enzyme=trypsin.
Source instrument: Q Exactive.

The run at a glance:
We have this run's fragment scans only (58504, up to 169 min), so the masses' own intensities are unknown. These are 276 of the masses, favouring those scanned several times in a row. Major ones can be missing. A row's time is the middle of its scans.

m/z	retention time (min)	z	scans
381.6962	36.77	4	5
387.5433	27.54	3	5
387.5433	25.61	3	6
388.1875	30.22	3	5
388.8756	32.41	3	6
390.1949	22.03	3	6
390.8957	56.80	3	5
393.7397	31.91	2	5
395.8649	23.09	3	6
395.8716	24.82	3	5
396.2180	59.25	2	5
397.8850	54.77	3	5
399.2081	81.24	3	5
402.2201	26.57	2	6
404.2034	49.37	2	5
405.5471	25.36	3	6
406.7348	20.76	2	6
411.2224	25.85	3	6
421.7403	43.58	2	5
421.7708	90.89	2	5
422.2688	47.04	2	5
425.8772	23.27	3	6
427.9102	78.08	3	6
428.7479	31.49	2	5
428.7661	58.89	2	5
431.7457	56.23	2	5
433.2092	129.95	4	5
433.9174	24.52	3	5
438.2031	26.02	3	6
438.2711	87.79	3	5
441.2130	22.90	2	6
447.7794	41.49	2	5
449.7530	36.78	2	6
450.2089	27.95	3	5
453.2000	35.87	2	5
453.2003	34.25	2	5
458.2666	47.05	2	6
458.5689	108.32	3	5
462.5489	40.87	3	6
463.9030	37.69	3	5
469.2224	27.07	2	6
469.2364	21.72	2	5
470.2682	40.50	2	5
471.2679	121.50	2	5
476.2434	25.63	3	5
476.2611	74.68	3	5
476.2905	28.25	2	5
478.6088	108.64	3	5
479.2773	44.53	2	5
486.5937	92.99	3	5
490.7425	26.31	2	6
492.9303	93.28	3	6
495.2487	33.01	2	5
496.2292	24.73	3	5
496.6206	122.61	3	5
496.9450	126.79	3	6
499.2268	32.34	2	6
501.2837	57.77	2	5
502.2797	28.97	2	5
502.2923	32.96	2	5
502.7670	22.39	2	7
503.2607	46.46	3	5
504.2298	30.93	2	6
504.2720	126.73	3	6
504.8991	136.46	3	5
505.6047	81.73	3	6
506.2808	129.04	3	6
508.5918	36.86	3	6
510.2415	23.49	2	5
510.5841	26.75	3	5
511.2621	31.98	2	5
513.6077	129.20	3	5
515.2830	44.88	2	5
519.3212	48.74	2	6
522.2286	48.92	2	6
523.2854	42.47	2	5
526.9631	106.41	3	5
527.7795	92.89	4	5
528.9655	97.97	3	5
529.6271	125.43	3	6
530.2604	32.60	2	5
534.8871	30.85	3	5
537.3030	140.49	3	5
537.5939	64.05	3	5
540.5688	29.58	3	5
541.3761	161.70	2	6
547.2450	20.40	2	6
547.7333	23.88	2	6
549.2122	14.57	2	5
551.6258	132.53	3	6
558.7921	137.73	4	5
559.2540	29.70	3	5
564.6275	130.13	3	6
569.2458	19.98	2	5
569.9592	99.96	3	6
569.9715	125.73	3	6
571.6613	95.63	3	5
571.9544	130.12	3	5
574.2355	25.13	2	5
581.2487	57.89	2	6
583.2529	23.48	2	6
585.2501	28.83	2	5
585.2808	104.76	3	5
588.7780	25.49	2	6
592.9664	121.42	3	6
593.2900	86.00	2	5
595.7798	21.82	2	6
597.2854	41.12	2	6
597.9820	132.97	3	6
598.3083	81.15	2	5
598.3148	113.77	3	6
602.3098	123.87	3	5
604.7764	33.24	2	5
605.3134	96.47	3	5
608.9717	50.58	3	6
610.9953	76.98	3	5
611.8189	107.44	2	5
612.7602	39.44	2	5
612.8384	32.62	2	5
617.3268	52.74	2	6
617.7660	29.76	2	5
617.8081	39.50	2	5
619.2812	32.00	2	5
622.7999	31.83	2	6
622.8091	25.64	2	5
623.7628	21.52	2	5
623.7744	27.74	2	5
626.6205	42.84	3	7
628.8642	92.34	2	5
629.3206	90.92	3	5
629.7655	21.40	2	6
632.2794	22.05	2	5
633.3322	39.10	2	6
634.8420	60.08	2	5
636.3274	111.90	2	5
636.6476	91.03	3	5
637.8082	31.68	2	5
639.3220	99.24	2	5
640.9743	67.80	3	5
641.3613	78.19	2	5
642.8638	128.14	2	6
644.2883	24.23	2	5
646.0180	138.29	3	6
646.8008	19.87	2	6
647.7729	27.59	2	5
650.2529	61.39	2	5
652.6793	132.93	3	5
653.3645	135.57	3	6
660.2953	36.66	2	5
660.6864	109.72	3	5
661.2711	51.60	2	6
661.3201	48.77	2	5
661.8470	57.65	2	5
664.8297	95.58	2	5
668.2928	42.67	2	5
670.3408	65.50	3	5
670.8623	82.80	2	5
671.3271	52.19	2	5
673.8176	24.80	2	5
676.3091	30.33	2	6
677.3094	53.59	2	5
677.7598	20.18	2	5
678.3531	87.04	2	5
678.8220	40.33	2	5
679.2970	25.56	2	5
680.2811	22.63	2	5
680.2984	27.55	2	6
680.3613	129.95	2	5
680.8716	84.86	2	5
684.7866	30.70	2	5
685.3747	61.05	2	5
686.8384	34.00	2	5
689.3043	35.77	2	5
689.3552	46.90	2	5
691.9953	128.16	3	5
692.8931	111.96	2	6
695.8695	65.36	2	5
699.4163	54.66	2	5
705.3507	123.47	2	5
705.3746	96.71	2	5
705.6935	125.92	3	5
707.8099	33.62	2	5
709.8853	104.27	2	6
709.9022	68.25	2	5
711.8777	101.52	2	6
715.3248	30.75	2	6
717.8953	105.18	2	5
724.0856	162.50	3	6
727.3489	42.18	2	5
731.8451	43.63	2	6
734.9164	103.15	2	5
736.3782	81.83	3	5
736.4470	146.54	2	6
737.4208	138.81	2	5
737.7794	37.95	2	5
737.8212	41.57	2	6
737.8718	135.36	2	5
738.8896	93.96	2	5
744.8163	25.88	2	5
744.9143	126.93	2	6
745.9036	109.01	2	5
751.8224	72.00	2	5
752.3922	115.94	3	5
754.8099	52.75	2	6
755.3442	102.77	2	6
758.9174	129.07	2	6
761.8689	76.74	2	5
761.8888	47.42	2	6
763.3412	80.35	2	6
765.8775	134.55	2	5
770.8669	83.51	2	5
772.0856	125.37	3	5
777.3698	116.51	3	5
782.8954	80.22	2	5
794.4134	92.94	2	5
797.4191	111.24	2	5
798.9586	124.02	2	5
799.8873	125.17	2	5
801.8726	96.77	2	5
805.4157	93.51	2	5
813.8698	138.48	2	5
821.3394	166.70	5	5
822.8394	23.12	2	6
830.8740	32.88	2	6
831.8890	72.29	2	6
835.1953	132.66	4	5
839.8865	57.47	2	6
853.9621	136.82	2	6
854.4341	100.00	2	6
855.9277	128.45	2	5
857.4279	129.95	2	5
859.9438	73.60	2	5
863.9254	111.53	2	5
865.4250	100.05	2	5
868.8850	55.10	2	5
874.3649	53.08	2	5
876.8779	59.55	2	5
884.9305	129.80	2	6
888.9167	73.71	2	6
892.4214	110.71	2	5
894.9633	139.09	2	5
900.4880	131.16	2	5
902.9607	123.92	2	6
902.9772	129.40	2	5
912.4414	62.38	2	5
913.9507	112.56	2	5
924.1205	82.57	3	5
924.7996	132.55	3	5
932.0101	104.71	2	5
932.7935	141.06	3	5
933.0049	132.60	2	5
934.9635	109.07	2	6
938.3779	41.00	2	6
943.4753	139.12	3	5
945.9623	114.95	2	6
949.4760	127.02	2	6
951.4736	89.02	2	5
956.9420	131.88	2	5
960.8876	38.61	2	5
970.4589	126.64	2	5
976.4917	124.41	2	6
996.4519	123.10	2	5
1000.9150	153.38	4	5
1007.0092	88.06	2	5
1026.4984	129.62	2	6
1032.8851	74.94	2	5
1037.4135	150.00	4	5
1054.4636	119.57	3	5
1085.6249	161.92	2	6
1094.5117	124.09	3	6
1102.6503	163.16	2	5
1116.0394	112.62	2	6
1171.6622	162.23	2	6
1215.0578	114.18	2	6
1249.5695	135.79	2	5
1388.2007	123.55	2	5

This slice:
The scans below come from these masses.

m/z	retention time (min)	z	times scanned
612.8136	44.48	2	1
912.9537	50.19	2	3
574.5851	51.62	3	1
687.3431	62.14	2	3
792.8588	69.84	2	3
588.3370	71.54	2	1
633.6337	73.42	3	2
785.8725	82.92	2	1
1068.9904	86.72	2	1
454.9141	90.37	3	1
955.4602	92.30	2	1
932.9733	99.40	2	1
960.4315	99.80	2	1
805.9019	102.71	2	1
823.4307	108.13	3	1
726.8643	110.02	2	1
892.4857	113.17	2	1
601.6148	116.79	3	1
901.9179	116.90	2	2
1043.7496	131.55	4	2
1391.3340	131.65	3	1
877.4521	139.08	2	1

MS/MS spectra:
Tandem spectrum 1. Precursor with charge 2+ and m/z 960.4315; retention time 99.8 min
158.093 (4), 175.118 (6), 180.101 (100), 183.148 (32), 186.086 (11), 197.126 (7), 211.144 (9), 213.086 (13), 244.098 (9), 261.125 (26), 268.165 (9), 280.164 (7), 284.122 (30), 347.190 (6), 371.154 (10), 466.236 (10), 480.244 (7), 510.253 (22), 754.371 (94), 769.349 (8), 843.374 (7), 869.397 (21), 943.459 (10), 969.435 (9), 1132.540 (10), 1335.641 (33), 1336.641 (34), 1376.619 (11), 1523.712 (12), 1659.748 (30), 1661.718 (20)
Identified fragments: 754.371 (y6), 1659.748 (y15), 284.122 (PDA internal), 261.125 (b2), 510.253 (y4), 869.397 (y7), 1376.619 (y12), 371.154 (PDAS internal), 480.244 (b5-CH4SO), 197.126 (b2-CH4SO), 347.190 (y3)
Possible identities: {"LM[Oxidation]PDASSAYVDPFYAEK": "probable"}

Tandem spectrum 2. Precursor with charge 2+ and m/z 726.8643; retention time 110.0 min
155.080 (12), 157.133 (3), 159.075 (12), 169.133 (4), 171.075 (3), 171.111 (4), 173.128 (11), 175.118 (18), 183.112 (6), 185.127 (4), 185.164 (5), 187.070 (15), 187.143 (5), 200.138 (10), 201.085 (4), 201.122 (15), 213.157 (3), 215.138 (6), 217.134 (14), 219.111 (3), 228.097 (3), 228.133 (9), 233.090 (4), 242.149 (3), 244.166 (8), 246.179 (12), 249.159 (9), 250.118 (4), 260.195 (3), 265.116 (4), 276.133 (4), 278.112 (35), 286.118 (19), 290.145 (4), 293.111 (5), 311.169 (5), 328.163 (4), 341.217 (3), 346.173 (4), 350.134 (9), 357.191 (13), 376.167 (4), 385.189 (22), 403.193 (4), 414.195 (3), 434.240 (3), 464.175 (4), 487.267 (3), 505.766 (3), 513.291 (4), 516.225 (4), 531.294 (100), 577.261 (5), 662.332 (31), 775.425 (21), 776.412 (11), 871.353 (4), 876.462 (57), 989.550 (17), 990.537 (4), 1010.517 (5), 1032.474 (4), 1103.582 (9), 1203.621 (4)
Identified fragments: 531.294 (y5), 876.462 (y8), 278.112 (YN internal), 662.332 (y6), 385.189 (PGMV internal), 775.425 (y7), 286.118 (MPG internal), 989.550 (y9), 187.070 (b2), 246.179 (y2), 155.080 (PG internal), 159.075 (a2), 200.138 (NL-CO internal), 228.133 (NL internal), 350.134 (b3), 1103.582 (y10), 215.138 (LT internal), 187.143 (LT-CO internal), 577.261 (b5), 293.111 (EY internal), 265.116 (EY-CO internal), 250.118 (YN-CO internal), 464.175 (b4), 434.240 (y4)
Possible identities: {"GEYNLTLMPGMVK": "confident"}

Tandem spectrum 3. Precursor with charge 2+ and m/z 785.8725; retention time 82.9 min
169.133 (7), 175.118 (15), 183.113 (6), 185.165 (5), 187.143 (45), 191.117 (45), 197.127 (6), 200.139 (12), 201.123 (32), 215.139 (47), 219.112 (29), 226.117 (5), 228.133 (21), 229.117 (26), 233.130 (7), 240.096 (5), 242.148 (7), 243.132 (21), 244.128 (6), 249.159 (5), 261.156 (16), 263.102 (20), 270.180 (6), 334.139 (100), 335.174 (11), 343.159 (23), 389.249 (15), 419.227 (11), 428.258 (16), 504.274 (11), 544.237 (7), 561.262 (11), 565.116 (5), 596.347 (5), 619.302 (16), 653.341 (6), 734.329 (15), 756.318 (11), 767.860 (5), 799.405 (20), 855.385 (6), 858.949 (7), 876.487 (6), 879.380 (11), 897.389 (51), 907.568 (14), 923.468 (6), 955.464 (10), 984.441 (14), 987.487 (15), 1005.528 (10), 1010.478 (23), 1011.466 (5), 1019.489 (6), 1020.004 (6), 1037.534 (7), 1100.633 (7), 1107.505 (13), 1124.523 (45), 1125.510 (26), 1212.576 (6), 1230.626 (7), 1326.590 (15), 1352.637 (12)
Identified fragments: 215.139 (a2), 243.132 (b2), 1326.590 (y12), 984.441 (y8), 335.174 (y3), 756.318 (y6), 855.385 (y7)
Possible identities: {"IEDGGIEVEYEGMK isolated at M+2": "possible"}

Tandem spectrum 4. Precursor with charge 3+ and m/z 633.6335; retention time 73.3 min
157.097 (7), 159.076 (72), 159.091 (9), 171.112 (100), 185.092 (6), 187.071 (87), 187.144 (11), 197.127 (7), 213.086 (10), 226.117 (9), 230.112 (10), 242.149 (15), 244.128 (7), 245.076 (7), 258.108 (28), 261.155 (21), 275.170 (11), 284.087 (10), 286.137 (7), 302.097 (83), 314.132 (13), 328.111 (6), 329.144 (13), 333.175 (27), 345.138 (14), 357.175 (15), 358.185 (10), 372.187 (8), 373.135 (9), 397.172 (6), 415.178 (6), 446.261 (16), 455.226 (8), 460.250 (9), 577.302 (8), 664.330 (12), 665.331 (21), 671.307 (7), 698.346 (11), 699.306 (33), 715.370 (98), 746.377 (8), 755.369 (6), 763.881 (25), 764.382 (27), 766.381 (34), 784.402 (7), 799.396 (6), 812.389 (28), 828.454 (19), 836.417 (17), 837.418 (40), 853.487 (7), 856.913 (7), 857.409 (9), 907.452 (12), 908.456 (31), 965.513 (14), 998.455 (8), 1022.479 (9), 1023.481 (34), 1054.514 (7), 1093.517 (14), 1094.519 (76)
Identified fragments: none made
Possible identities: unknown

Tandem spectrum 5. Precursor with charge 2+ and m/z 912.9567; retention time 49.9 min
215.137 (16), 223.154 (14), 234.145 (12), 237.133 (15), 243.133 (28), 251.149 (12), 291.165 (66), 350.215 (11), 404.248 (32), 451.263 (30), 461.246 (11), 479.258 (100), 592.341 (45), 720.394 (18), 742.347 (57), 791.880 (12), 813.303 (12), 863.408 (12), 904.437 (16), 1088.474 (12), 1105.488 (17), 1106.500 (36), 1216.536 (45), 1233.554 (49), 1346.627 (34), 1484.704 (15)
Identified fragments: 479.258 (b4), 291.165 (y3), 742.347 (y14 2+), 1233.554 (y12), 592.341 (b5), 1216.536 (y12-NH3), 1346.627 (y13), 404.248 (y4), 451.263 (a4), 243.133 (b2), 720.394 (b6), 1105.488 (y11), 215.137 (a2), 904.437 (precursor-NH3 2+), 237.133 (VH internal), 223.154 (HI-CO internal), 1088.474 (y11-NH3), 251.149 (HI internal), 863.408 (y8), 791.880 (y15 2+), 234.145 (y2), 461.246 (b4-H2O), 350.215 (IVH internal)
Possible identities: {"EIVHIQGGQC[Carbamidomethyl]GNQIGSK": "confident"}

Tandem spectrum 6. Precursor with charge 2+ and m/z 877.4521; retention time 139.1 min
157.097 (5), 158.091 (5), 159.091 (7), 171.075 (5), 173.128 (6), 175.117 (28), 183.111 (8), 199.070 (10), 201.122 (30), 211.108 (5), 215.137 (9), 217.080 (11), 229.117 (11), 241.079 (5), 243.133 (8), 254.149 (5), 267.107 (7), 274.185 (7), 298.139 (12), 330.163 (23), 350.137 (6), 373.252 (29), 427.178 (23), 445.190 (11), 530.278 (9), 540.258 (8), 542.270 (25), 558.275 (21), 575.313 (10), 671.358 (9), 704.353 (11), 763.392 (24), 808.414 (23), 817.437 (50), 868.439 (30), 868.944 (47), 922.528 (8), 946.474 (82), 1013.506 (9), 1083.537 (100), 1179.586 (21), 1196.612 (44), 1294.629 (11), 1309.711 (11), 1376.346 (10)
Identified fragments: 1083.537 (y9), 946.474 (y8), 817.437 (y7), 868.944 (precursor-NH3 2+), 1196.612 (y10), 868.439 (precursor-H2O 2+), 201.122 (a2), 373.252 (y3), 175.117 (y1), 542.270 (y9 2+), 763.392 (y13 2+), 330.163 (SEL internal), 427.178 (b4-H2O), 808.414 (b7), 1179.586 (b10), 558.275 (b5), 298.139 (b3-H2O), 229.117 (b2), 445.190 (b4), 1309.711 (y11), 704.353 (y6), 217.080 (SE internal), 575.313 (y5), 199.070 (SE-H2O internal), 215.137 (EL-CO internal), 530.278 (a5), 671.358 (b6), 243.133 (EL internal), 540.258 (b5-H2O), 274.185 (y2), 267.107 (HE internal), 211.108 (b2-H2O), 158.091 (y1-NH3)
Possible identities: {"EVSELLHELESDVVR": "confident"}

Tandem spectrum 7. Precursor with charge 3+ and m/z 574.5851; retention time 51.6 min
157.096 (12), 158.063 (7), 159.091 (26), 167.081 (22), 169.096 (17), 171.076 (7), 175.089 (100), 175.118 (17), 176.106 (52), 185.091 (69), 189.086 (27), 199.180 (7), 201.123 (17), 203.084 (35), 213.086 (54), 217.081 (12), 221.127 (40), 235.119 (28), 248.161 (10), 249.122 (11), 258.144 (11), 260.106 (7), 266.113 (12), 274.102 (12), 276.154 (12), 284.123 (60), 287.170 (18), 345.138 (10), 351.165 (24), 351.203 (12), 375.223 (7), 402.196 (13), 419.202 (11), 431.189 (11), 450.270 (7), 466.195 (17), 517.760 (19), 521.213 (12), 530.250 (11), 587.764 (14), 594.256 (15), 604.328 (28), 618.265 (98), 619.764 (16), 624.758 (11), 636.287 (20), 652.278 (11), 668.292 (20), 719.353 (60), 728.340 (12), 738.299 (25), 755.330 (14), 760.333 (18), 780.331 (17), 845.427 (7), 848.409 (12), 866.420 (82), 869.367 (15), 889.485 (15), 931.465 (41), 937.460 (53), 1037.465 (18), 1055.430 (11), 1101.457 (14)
Identified fragments: 175.089 (a2), 203.084 (b2), 159.091 (imm. W), 351.165 (y3), 636.287 (y11-CH4SO 2+), 668.292 (y11 2+), 760.333 (y13 2+), 287.170 (y3-CH4SO), 1037.465 (y9-CH4SO), 466.195 (y4), 780.331 (y6), 619.764 (y10 2+), 594.256 (y5), 587.764 (y10-CH4SO 2+), 1101.457 (y9), 402.196 (y4-CH4SO), 419.202 (PSPH internal)
Possible identities: {"MAPSPHGTYWQDGM[Oxidation]K": "confident"}

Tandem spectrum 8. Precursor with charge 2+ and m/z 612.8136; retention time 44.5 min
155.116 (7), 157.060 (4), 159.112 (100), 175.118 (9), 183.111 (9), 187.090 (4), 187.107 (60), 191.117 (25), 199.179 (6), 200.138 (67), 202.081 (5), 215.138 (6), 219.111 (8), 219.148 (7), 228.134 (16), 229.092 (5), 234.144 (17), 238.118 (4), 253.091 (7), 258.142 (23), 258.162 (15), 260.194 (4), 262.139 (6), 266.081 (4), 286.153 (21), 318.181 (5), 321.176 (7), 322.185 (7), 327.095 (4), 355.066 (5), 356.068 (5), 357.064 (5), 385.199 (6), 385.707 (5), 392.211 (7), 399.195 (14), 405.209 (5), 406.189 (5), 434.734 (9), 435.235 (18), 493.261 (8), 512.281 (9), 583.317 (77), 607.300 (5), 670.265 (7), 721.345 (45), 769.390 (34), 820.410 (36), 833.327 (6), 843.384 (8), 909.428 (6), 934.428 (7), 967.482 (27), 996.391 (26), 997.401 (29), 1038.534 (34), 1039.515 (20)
Identified fragments: 159.112 (a2), 187.107 (b2), 721.345 (y7), 820.410 (y8), 1038.534 (y10), 967.482 (y9), 191.117 (AF-CO internal), 258.142 (b3), 234.144 (y2), 493.261 (y5), 219.111 (AF internal), 392.211 (y4), 321.176 (y3), 607.300 (y6), 318.181 (VAF internal), 405.209 (b4), 229.092 (NN internal)
Possible identities: {"SVAFVNNTASSK": "confident"}

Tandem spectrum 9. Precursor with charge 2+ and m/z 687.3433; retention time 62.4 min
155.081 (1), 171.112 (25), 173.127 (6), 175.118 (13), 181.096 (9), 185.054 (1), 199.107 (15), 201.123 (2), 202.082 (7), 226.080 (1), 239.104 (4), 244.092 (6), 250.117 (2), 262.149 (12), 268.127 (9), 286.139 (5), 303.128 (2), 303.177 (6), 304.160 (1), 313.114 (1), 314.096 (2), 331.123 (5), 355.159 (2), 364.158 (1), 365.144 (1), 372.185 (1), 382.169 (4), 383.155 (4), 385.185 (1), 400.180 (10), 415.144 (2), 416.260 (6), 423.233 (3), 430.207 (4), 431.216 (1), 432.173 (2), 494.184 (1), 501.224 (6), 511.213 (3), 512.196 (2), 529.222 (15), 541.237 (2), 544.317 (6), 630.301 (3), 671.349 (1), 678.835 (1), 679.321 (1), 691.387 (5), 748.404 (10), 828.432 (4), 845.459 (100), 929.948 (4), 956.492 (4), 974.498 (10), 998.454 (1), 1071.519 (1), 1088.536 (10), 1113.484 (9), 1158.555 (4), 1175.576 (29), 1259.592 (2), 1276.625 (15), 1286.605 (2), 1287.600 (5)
Identified fragments: 845.459 (y7), 1175.576 (y10), 171.112 (a2), 1276.625 (y11), 529.222 (b5), 199.107 (b2), 175.118 (y1), 974.498 (y8), 748.404 (y6), 400.180 (b4), 1088.536 (y9), 268.127 (b3-H2O), 181.096 (b2-H2O), 202.082 (SN internal), 303.177 (y2), 544.317 (y4), 244.092 (NE internal), 416.260 (y3), 331.123 (SNE internal), 286.139 (b3), 691.387 (y5), 956.492 (y8-H2O), 430.207 (PGFQ internal), 383.155 (b4-NH3), 382.169 (b4-H2O), 1158.555 (y10-NH3), 828.432 (y7-NH3), 630.301 (y11-NH3 2+), 511.213 (b5-H2O), 423.233 (y7 2+), 512.196 (b5-NH3), 303.128 (TSN internal), 432.173 (TSNE internal), 1259.592 (y11-NH3), 155.081 (PG internal), 671.349 (PGFQLQ internal), 226.080 (NE-H2O internal), 678.835 (precursor-NH3 2+), 372.185 (a4), 313.114 (SNE-H2O internal)
Possible identities: {"PTSNEPGFQLQR": "confident"}

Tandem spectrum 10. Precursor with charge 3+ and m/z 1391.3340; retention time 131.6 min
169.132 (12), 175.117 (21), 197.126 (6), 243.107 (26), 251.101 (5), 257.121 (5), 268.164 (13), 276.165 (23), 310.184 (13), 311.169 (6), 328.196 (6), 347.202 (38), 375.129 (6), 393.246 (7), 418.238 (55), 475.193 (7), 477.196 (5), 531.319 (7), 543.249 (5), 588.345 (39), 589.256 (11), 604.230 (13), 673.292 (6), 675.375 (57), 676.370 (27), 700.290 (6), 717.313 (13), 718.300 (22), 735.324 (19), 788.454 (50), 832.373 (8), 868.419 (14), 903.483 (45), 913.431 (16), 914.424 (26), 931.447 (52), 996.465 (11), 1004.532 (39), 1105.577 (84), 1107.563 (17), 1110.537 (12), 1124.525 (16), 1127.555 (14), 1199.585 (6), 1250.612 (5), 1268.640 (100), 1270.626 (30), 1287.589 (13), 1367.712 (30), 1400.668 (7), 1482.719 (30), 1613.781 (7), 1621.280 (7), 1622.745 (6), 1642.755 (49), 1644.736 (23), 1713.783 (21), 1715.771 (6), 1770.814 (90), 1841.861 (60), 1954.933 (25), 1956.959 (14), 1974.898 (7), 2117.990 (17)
Identified fragments: none made
Possible identities: unknown

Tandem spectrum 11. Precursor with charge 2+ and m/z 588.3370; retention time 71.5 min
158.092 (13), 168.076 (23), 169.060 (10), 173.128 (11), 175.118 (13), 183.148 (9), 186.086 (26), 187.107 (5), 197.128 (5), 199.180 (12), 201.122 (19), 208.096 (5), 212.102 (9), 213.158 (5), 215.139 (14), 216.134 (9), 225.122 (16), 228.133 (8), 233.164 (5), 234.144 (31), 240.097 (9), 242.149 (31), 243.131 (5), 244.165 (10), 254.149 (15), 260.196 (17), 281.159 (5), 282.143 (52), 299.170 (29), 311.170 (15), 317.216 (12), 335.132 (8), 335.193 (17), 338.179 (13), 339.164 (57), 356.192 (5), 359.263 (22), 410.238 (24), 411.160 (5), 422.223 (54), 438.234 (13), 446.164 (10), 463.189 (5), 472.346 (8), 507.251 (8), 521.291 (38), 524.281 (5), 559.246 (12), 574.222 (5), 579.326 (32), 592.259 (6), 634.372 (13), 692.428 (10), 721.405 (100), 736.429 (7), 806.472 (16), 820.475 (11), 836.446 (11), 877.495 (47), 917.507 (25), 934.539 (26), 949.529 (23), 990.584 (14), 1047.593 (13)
Identified fragments: 721.405 (y7), 339.164 (b4-NH3), 422.223 (y4), 282.143 (b3-NH3), 877.495 (y9), 521.291 (y5), 579.326 (precursor-H2O 2+), 234.144 (y2), 299.170 (b3), 186.086 (b2), 168.076 (b2-H2O), 201.122 (SI internal), 335.193 (y3), 990.584 (y10), 1047.593 (y11), 338.179 (b4-H2O), 634.372 (y6), 158.092 (a2), 438.234 (b5-NH3), 820.475 (y8), 173.128 (SI-CO internal), 169.060 (b2-NH3), 216.134 (y2-H2O), 228.133 (GLG internal), 736.429 (b8-H2O), 356.192 (b4), 524.281 (b6-H2O), 281.159 (b3-H2O), 187.107 (VS internal), 213.158 (IV internal)
Possible identities: {"QGLGVSIVSTSK": "confident"}

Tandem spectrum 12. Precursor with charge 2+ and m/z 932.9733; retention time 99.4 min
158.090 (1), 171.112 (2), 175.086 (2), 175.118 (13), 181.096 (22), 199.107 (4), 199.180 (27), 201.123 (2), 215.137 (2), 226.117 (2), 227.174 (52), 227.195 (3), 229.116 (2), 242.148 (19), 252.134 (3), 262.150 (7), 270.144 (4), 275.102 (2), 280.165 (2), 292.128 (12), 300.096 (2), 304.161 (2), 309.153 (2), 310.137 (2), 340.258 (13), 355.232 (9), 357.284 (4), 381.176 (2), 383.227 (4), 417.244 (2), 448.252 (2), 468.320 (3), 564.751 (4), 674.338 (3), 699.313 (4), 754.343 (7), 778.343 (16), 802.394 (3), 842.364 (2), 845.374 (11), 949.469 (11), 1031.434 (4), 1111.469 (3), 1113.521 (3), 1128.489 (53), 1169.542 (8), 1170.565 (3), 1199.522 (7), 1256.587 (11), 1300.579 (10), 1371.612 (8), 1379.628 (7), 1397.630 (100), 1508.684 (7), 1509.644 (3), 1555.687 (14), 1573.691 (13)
Identified fragments: 1397.630 (y13), 1128.489 (y10), 227.174 (b2), 199.180 (a2), 181.096 (PT-H2O internal), 242.148 (IQ internal), 340.258 (b3), 175.118 (y1), 845.374 (y7), 1300.579 (y12), 355.232 (LIQ internal), 1199.522 (y11), 262.150 (y2), 754.343 (y14-H2O 2+), 1379.628 (y13-H2O), 1031.434 (y9), 199.107 (PT internal), 564.751 (y10 2+), 270.144 (PTA internal), 699.313 (y13 2+), 252.134 (PTA-H2O internal), 468.320 (b4), 1111.469 (y10-NH3), 171.112 (PT-CO internal), 226.117 (QP internal), 158.090 (y1-NH3)
Possible identities: {"LLIQPTAPGEGYSFESR": "confident"}

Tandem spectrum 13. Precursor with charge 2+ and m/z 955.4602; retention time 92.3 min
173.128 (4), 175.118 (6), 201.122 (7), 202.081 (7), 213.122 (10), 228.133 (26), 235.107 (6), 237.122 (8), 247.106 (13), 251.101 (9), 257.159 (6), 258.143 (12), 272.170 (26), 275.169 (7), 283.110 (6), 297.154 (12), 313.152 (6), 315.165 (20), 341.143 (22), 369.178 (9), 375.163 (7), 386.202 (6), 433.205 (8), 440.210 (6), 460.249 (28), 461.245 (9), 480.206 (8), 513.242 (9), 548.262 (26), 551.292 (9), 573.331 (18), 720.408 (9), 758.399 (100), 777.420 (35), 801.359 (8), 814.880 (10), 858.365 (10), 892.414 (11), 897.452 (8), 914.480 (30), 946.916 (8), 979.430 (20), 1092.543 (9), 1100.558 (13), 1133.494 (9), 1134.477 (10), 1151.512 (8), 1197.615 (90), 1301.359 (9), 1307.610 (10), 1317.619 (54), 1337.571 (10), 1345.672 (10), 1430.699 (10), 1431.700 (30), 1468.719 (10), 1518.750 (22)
Identified fragments: 1317.619 (y11), 777.420 (y7), 914.480 (y8), 460.249 (y4), 573.331 (y5), 247.106 (b2-H2O), 1100.558 (y9), 258.143 (y2-NH3), 1430.699 (y12), 1337.571 (b11), 814.880 (y14-NH3 2+), 1133.494 (b9), 720.408 (y6), 897.452 (y8-NH3), 480.206 (b4), 237.122 (a2), 275.169 (y2), 375.163 (b3-H2O), 257.159 (y2-H2O), 386.202 (y3-NH3)
Possible identities: {"YTQSLGC[Carbamidomethyl]WHGFIGQQK": "probable"}

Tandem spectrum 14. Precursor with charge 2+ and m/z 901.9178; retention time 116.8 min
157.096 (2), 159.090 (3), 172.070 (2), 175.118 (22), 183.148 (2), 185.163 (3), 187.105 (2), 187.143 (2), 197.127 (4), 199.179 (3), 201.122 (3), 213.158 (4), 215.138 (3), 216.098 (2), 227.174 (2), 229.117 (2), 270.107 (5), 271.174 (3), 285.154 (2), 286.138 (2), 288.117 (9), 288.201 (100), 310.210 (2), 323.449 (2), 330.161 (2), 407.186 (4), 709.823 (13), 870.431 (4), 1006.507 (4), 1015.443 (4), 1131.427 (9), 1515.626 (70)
Identified fragments: none made
Possible identities: no peptide assigned

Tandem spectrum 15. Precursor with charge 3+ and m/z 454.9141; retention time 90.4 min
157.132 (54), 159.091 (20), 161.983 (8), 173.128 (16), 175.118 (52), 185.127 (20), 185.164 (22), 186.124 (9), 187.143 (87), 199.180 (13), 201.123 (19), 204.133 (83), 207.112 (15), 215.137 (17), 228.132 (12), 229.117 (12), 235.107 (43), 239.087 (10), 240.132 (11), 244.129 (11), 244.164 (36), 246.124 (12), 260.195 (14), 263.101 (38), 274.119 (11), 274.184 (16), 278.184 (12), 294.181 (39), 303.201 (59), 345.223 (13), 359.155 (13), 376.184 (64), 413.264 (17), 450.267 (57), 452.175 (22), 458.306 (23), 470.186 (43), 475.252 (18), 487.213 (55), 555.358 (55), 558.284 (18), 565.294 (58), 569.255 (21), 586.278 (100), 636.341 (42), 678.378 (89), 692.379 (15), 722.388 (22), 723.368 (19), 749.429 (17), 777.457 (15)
Identified fragments: 586.278 (b5), 678.378 (y6), 204.133 (y2), 376.184 (LDF internal), 303.201 (y3), 565.294 (y5), 450.267 (y4), 487.213 (b4), 235.107 (b4-H2O 2+), 470.186 (b4-NH3), 263.101 (DF internal), 569.255 (b5-NH3), 201.123 (LD-CO internal), 558.284 (a5), 475.252 (VLDF internal), 777.457 (y7), 359.155 (b3), 228.132 (QV internal), 229.117 (LD internal), 244.129 (b2), 186.124 (y2-H2O)
Possible identities: {"KDDQVVLDFVGK": "confident"}

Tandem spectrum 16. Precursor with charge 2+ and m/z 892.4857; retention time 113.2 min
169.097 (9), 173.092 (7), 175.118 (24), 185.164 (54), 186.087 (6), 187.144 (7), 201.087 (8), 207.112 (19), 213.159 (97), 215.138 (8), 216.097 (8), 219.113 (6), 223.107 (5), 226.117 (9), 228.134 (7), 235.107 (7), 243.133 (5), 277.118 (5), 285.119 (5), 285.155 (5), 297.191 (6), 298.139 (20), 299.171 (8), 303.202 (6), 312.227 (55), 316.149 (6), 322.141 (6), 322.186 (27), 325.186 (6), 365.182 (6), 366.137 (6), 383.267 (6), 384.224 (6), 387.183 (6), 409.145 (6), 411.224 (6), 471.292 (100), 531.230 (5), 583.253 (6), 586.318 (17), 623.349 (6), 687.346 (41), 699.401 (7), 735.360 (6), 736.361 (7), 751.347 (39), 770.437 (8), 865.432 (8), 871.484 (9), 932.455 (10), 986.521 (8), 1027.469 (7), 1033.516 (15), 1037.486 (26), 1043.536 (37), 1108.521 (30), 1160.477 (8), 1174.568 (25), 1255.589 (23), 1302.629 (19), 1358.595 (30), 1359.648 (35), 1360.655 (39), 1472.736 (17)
Identified fragments: 471.292 (y5), 213.159 (b2), 312.227 (b3), 185.164 (a2), 1360.655 (y15 iso1), 1043.536 (y11), 1359.648 (y15), 1174.568 (y12), 1302.629 (y14), 586.318 (y6), 1472.736 (y16), 226.117 (PAG internal), 871.484 (y9), 169.097 (PA internal), 770.437 (y8), 299.171 (LGGA internal), 986.521 (y10), 228.134 (LGG internal), 173.092 (TA internal), 699.401 (y7), 325.186 (PAGV internal), 303.202 (y3), 186.087 (GGA internal)
Possible identities: {"LVVLGGAMGDTALDPAGVK": "confident"}

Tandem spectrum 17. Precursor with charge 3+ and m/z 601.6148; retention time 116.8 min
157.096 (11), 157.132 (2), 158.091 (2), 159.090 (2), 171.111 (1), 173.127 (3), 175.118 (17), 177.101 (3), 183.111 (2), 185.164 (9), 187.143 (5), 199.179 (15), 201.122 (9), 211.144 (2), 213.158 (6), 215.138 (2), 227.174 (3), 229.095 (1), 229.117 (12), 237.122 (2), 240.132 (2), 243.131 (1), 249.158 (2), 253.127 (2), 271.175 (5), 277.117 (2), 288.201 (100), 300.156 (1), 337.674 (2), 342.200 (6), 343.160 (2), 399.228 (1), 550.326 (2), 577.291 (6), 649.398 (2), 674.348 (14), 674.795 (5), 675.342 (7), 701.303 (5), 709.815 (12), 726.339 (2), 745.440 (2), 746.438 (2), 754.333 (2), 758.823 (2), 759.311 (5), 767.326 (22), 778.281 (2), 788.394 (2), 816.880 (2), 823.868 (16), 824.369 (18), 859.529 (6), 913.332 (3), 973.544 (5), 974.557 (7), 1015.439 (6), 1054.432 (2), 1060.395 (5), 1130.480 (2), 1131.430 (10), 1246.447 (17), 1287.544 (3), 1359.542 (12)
Identified fragments: 288.201 (y2), 767.326 (y13 2+), 824.369 (y14 2+ iso1), 175.118 (y1), 823.868 (y14 2+), 674.348 (y6), 229.117 (ID internal), 709.815 (y12 2+), 157.096 (b2), 185.164 (VI-CO internal), 201.122 (ID-CO internal), 213.158 (VI internal), 577.291 (y5), 1015.439 (b9), 271.175 (y2-NH3), 701.303 (y12-NH3 2+), 726.339 (a7), 237.122 (y4-NH3 2+), 754.333 (b7), 337.674 (y6 2+), 158.091 (y1-NH3), 300.156 (IDA internal)
Possible identities: {"GVIDAFEFNNPSSDLR, carrying a sodium ion in place of a proton (+21.982 Da) at an undetermined site": "probable"}

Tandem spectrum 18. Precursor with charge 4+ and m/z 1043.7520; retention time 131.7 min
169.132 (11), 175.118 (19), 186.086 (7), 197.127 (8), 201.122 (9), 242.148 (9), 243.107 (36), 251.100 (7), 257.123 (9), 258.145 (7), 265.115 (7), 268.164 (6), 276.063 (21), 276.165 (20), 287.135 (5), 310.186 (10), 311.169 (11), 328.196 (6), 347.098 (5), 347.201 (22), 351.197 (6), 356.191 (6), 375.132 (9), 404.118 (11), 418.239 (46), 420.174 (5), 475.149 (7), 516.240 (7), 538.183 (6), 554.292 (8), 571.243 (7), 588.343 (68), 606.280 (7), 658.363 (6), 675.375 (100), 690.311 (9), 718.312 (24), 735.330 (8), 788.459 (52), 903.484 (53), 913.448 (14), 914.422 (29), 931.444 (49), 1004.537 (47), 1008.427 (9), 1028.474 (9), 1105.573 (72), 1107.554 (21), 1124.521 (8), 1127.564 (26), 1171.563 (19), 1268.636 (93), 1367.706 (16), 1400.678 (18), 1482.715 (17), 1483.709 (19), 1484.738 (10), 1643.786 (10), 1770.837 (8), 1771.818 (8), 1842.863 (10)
Identified fragments: none made
Possible identities: no reliable match

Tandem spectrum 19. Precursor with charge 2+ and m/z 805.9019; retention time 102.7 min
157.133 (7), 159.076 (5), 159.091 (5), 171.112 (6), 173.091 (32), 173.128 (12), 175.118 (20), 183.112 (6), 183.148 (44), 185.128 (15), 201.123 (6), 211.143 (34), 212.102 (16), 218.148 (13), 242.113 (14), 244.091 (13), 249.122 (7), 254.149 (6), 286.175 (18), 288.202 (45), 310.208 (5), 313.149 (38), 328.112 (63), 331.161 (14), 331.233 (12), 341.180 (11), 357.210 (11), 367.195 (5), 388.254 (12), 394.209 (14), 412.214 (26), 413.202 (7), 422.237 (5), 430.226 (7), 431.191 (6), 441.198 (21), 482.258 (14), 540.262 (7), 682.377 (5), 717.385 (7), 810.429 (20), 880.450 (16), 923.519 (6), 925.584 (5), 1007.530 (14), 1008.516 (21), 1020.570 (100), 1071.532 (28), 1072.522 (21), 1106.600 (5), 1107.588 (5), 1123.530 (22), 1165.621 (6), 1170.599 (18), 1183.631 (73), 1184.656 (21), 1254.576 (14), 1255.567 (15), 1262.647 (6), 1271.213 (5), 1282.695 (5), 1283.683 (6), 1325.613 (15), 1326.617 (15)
Identified fragments: 288.202 (y2), 173.091 (b2), 1123.530 (y9), 1008.516 (y8), 175.118 (y1), 286.175 (b3), 880.450 (y7), 1326.617 (y11 iso1), 1325.613 (y11), 1254.576 (y10), 357.210 (b4), 717.385 (y6), 431.191 (LAMD internal)
Possible identities: {"TALAMDQYSNDLLR": "probable"}

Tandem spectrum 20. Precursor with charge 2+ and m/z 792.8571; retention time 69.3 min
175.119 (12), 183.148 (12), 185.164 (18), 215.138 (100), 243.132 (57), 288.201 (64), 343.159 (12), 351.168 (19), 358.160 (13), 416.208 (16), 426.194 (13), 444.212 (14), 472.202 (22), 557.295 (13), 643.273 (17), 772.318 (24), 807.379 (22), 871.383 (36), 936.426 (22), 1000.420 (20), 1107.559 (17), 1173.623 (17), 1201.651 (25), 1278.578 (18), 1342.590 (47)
Identified fragments: 215.138 (a2), 243.132 (b2), 871.383 (y7), 772.318 (y6), 472.202 (b5), 936.426 (y8-CH4SO), 1000.420 (y8), 351.168 (y3), 1278.578 (y12-CH4SO), 643.273 (y5), 358.160 (b3), 343.159 (DGGI internal)
Possible identities: {"IEDGGIEVEYEGM[Oxidation]K": "confident"}

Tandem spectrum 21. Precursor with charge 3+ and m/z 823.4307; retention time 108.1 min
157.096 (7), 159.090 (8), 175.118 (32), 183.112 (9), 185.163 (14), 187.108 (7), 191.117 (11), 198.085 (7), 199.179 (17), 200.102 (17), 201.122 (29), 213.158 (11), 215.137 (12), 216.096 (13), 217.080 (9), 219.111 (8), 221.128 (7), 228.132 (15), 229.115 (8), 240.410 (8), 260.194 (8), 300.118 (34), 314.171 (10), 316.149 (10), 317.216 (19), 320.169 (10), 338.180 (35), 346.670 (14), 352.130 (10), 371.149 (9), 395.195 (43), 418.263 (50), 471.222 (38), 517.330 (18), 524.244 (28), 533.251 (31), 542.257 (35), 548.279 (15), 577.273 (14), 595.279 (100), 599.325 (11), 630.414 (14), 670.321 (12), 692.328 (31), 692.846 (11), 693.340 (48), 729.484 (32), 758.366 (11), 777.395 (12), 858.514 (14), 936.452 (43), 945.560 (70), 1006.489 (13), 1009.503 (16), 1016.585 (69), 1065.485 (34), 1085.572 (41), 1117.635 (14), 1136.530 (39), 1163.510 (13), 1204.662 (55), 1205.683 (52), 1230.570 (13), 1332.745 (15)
Identified fragments: 595.279 (b6), 945.560 (y9), 1016.585 (y10), 1204.662 (y12), 418.263 (y4), 395.195 (b8 2+), 936.452 (b9), 1136.530 (b11), 471.222 (PPFE internal), 542.257 (PPFEA internal), 338.180 (b3), 1065.485 (b10), 729.484 (y7), 533.251 (b10 2+), 692.328 (b7), 201.122 (b2), 524.244 (b5), 317.216 (y3), 517.330 (y5), 200.102 (AQ internal), 1332.745 (y13), 1117.635 (y11), 577.273 (b6-H2O), 346.670 (b7 2+), 858.514 (y8), 185.163 (VL-CO internal), 630.414 (y6), 216.096 (QS internal), 213.158 (VL internal), 320.169 (b3-H2O), 316.149 (SEV internal), 217.080 (SE internal), 183.112 (b2-H2O), 229.115 (EV internal), 260.194 (y2), 198.085 (QS-H2O internal)
Possible identities: {"SIHADAPPFEAQSTASEVLVTGIK": "confident"}

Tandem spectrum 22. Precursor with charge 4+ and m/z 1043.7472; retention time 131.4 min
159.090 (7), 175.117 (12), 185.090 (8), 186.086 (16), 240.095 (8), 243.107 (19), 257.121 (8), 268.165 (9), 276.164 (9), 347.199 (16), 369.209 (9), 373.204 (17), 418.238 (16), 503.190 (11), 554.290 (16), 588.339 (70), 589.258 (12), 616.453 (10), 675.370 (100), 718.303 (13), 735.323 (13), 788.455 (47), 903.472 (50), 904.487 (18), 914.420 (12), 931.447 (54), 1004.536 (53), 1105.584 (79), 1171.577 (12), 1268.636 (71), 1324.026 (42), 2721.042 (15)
Identified fragments: none made
Possible identities: none found

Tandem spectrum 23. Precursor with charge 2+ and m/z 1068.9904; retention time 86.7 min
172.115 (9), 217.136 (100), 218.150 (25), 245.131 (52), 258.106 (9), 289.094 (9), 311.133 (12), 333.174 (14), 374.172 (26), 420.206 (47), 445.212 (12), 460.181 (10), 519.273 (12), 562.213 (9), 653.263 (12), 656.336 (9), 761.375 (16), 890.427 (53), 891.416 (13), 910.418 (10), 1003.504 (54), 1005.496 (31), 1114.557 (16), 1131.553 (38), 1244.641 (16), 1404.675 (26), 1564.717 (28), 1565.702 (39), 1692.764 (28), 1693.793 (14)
Identified fragments: 217.136 (a2), 1003.504 (y9), 890.427 (y8), 245.131 (b2), 420.206 (y4), 1131.553 (y10), 1692.764 (y15), 1564.717 (y13), 1404.675 (y12), 374.172 (b3), 218.150 (y2), 761.375 (y7), 1244.641 (y11), 333.174 (y3), 519.273 (y5), 445.212 (b4), 289.094 (GAC[Carbamidomethyl] internal), 258.106 (EAG internal), 562.213 (C[Carbamidomethyl]C[Carbamidomethyl]IQ internal)
Possible identities: {"MIEAGAC[Carbamidomethyl]C[Carbamidomethyl]IQIENQVSDAK": "confident"}

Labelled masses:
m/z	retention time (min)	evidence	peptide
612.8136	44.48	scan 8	SVAFVNNTASSK
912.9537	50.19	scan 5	EIVHIQGGQC[Carbamidomethyl]GNQIGSK
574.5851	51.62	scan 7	MAPSPHGTYWQDGM[Oxidation]K
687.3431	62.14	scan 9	PTSNEPGFQLQR
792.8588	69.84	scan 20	IEDGGIEVEYEGM[Oxidation]K
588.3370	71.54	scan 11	QGLGVSIVSTSK
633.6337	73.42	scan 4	no label
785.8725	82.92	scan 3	IEDGGIEVEYEGMK isolated at M+2 (uncertain)
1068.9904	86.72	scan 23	MIEAGAC[Carbamidomethyl]C[Carbamidomethyl]IQIENQVSDAK
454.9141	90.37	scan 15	KDDQVVLDFVGK
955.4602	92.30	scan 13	YTQSLGC[Carbamidomethyl]WHGFIGQQK
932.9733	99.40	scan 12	LLIQPTAPGEGYSFESR
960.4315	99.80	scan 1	LM[Oxidation]PDASSAYVDPFYAEK
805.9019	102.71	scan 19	TALAMDQYSNDLLR
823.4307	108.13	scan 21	SIHADAPPFEAQSTASEVLVTGIK
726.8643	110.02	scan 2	GEYNLTLMPGMVK
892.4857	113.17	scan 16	LVVLGGAMGDTALDPAGVK
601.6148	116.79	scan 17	GVIDAFEFNNPSSDLR with a sodium ion in place of a proton (+21.982 Da) (unlocalised)
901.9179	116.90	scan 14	no label
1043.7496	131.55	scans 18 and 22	no label
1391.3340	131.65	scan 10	no label
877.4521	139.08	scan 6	EVSELLHELESDVVR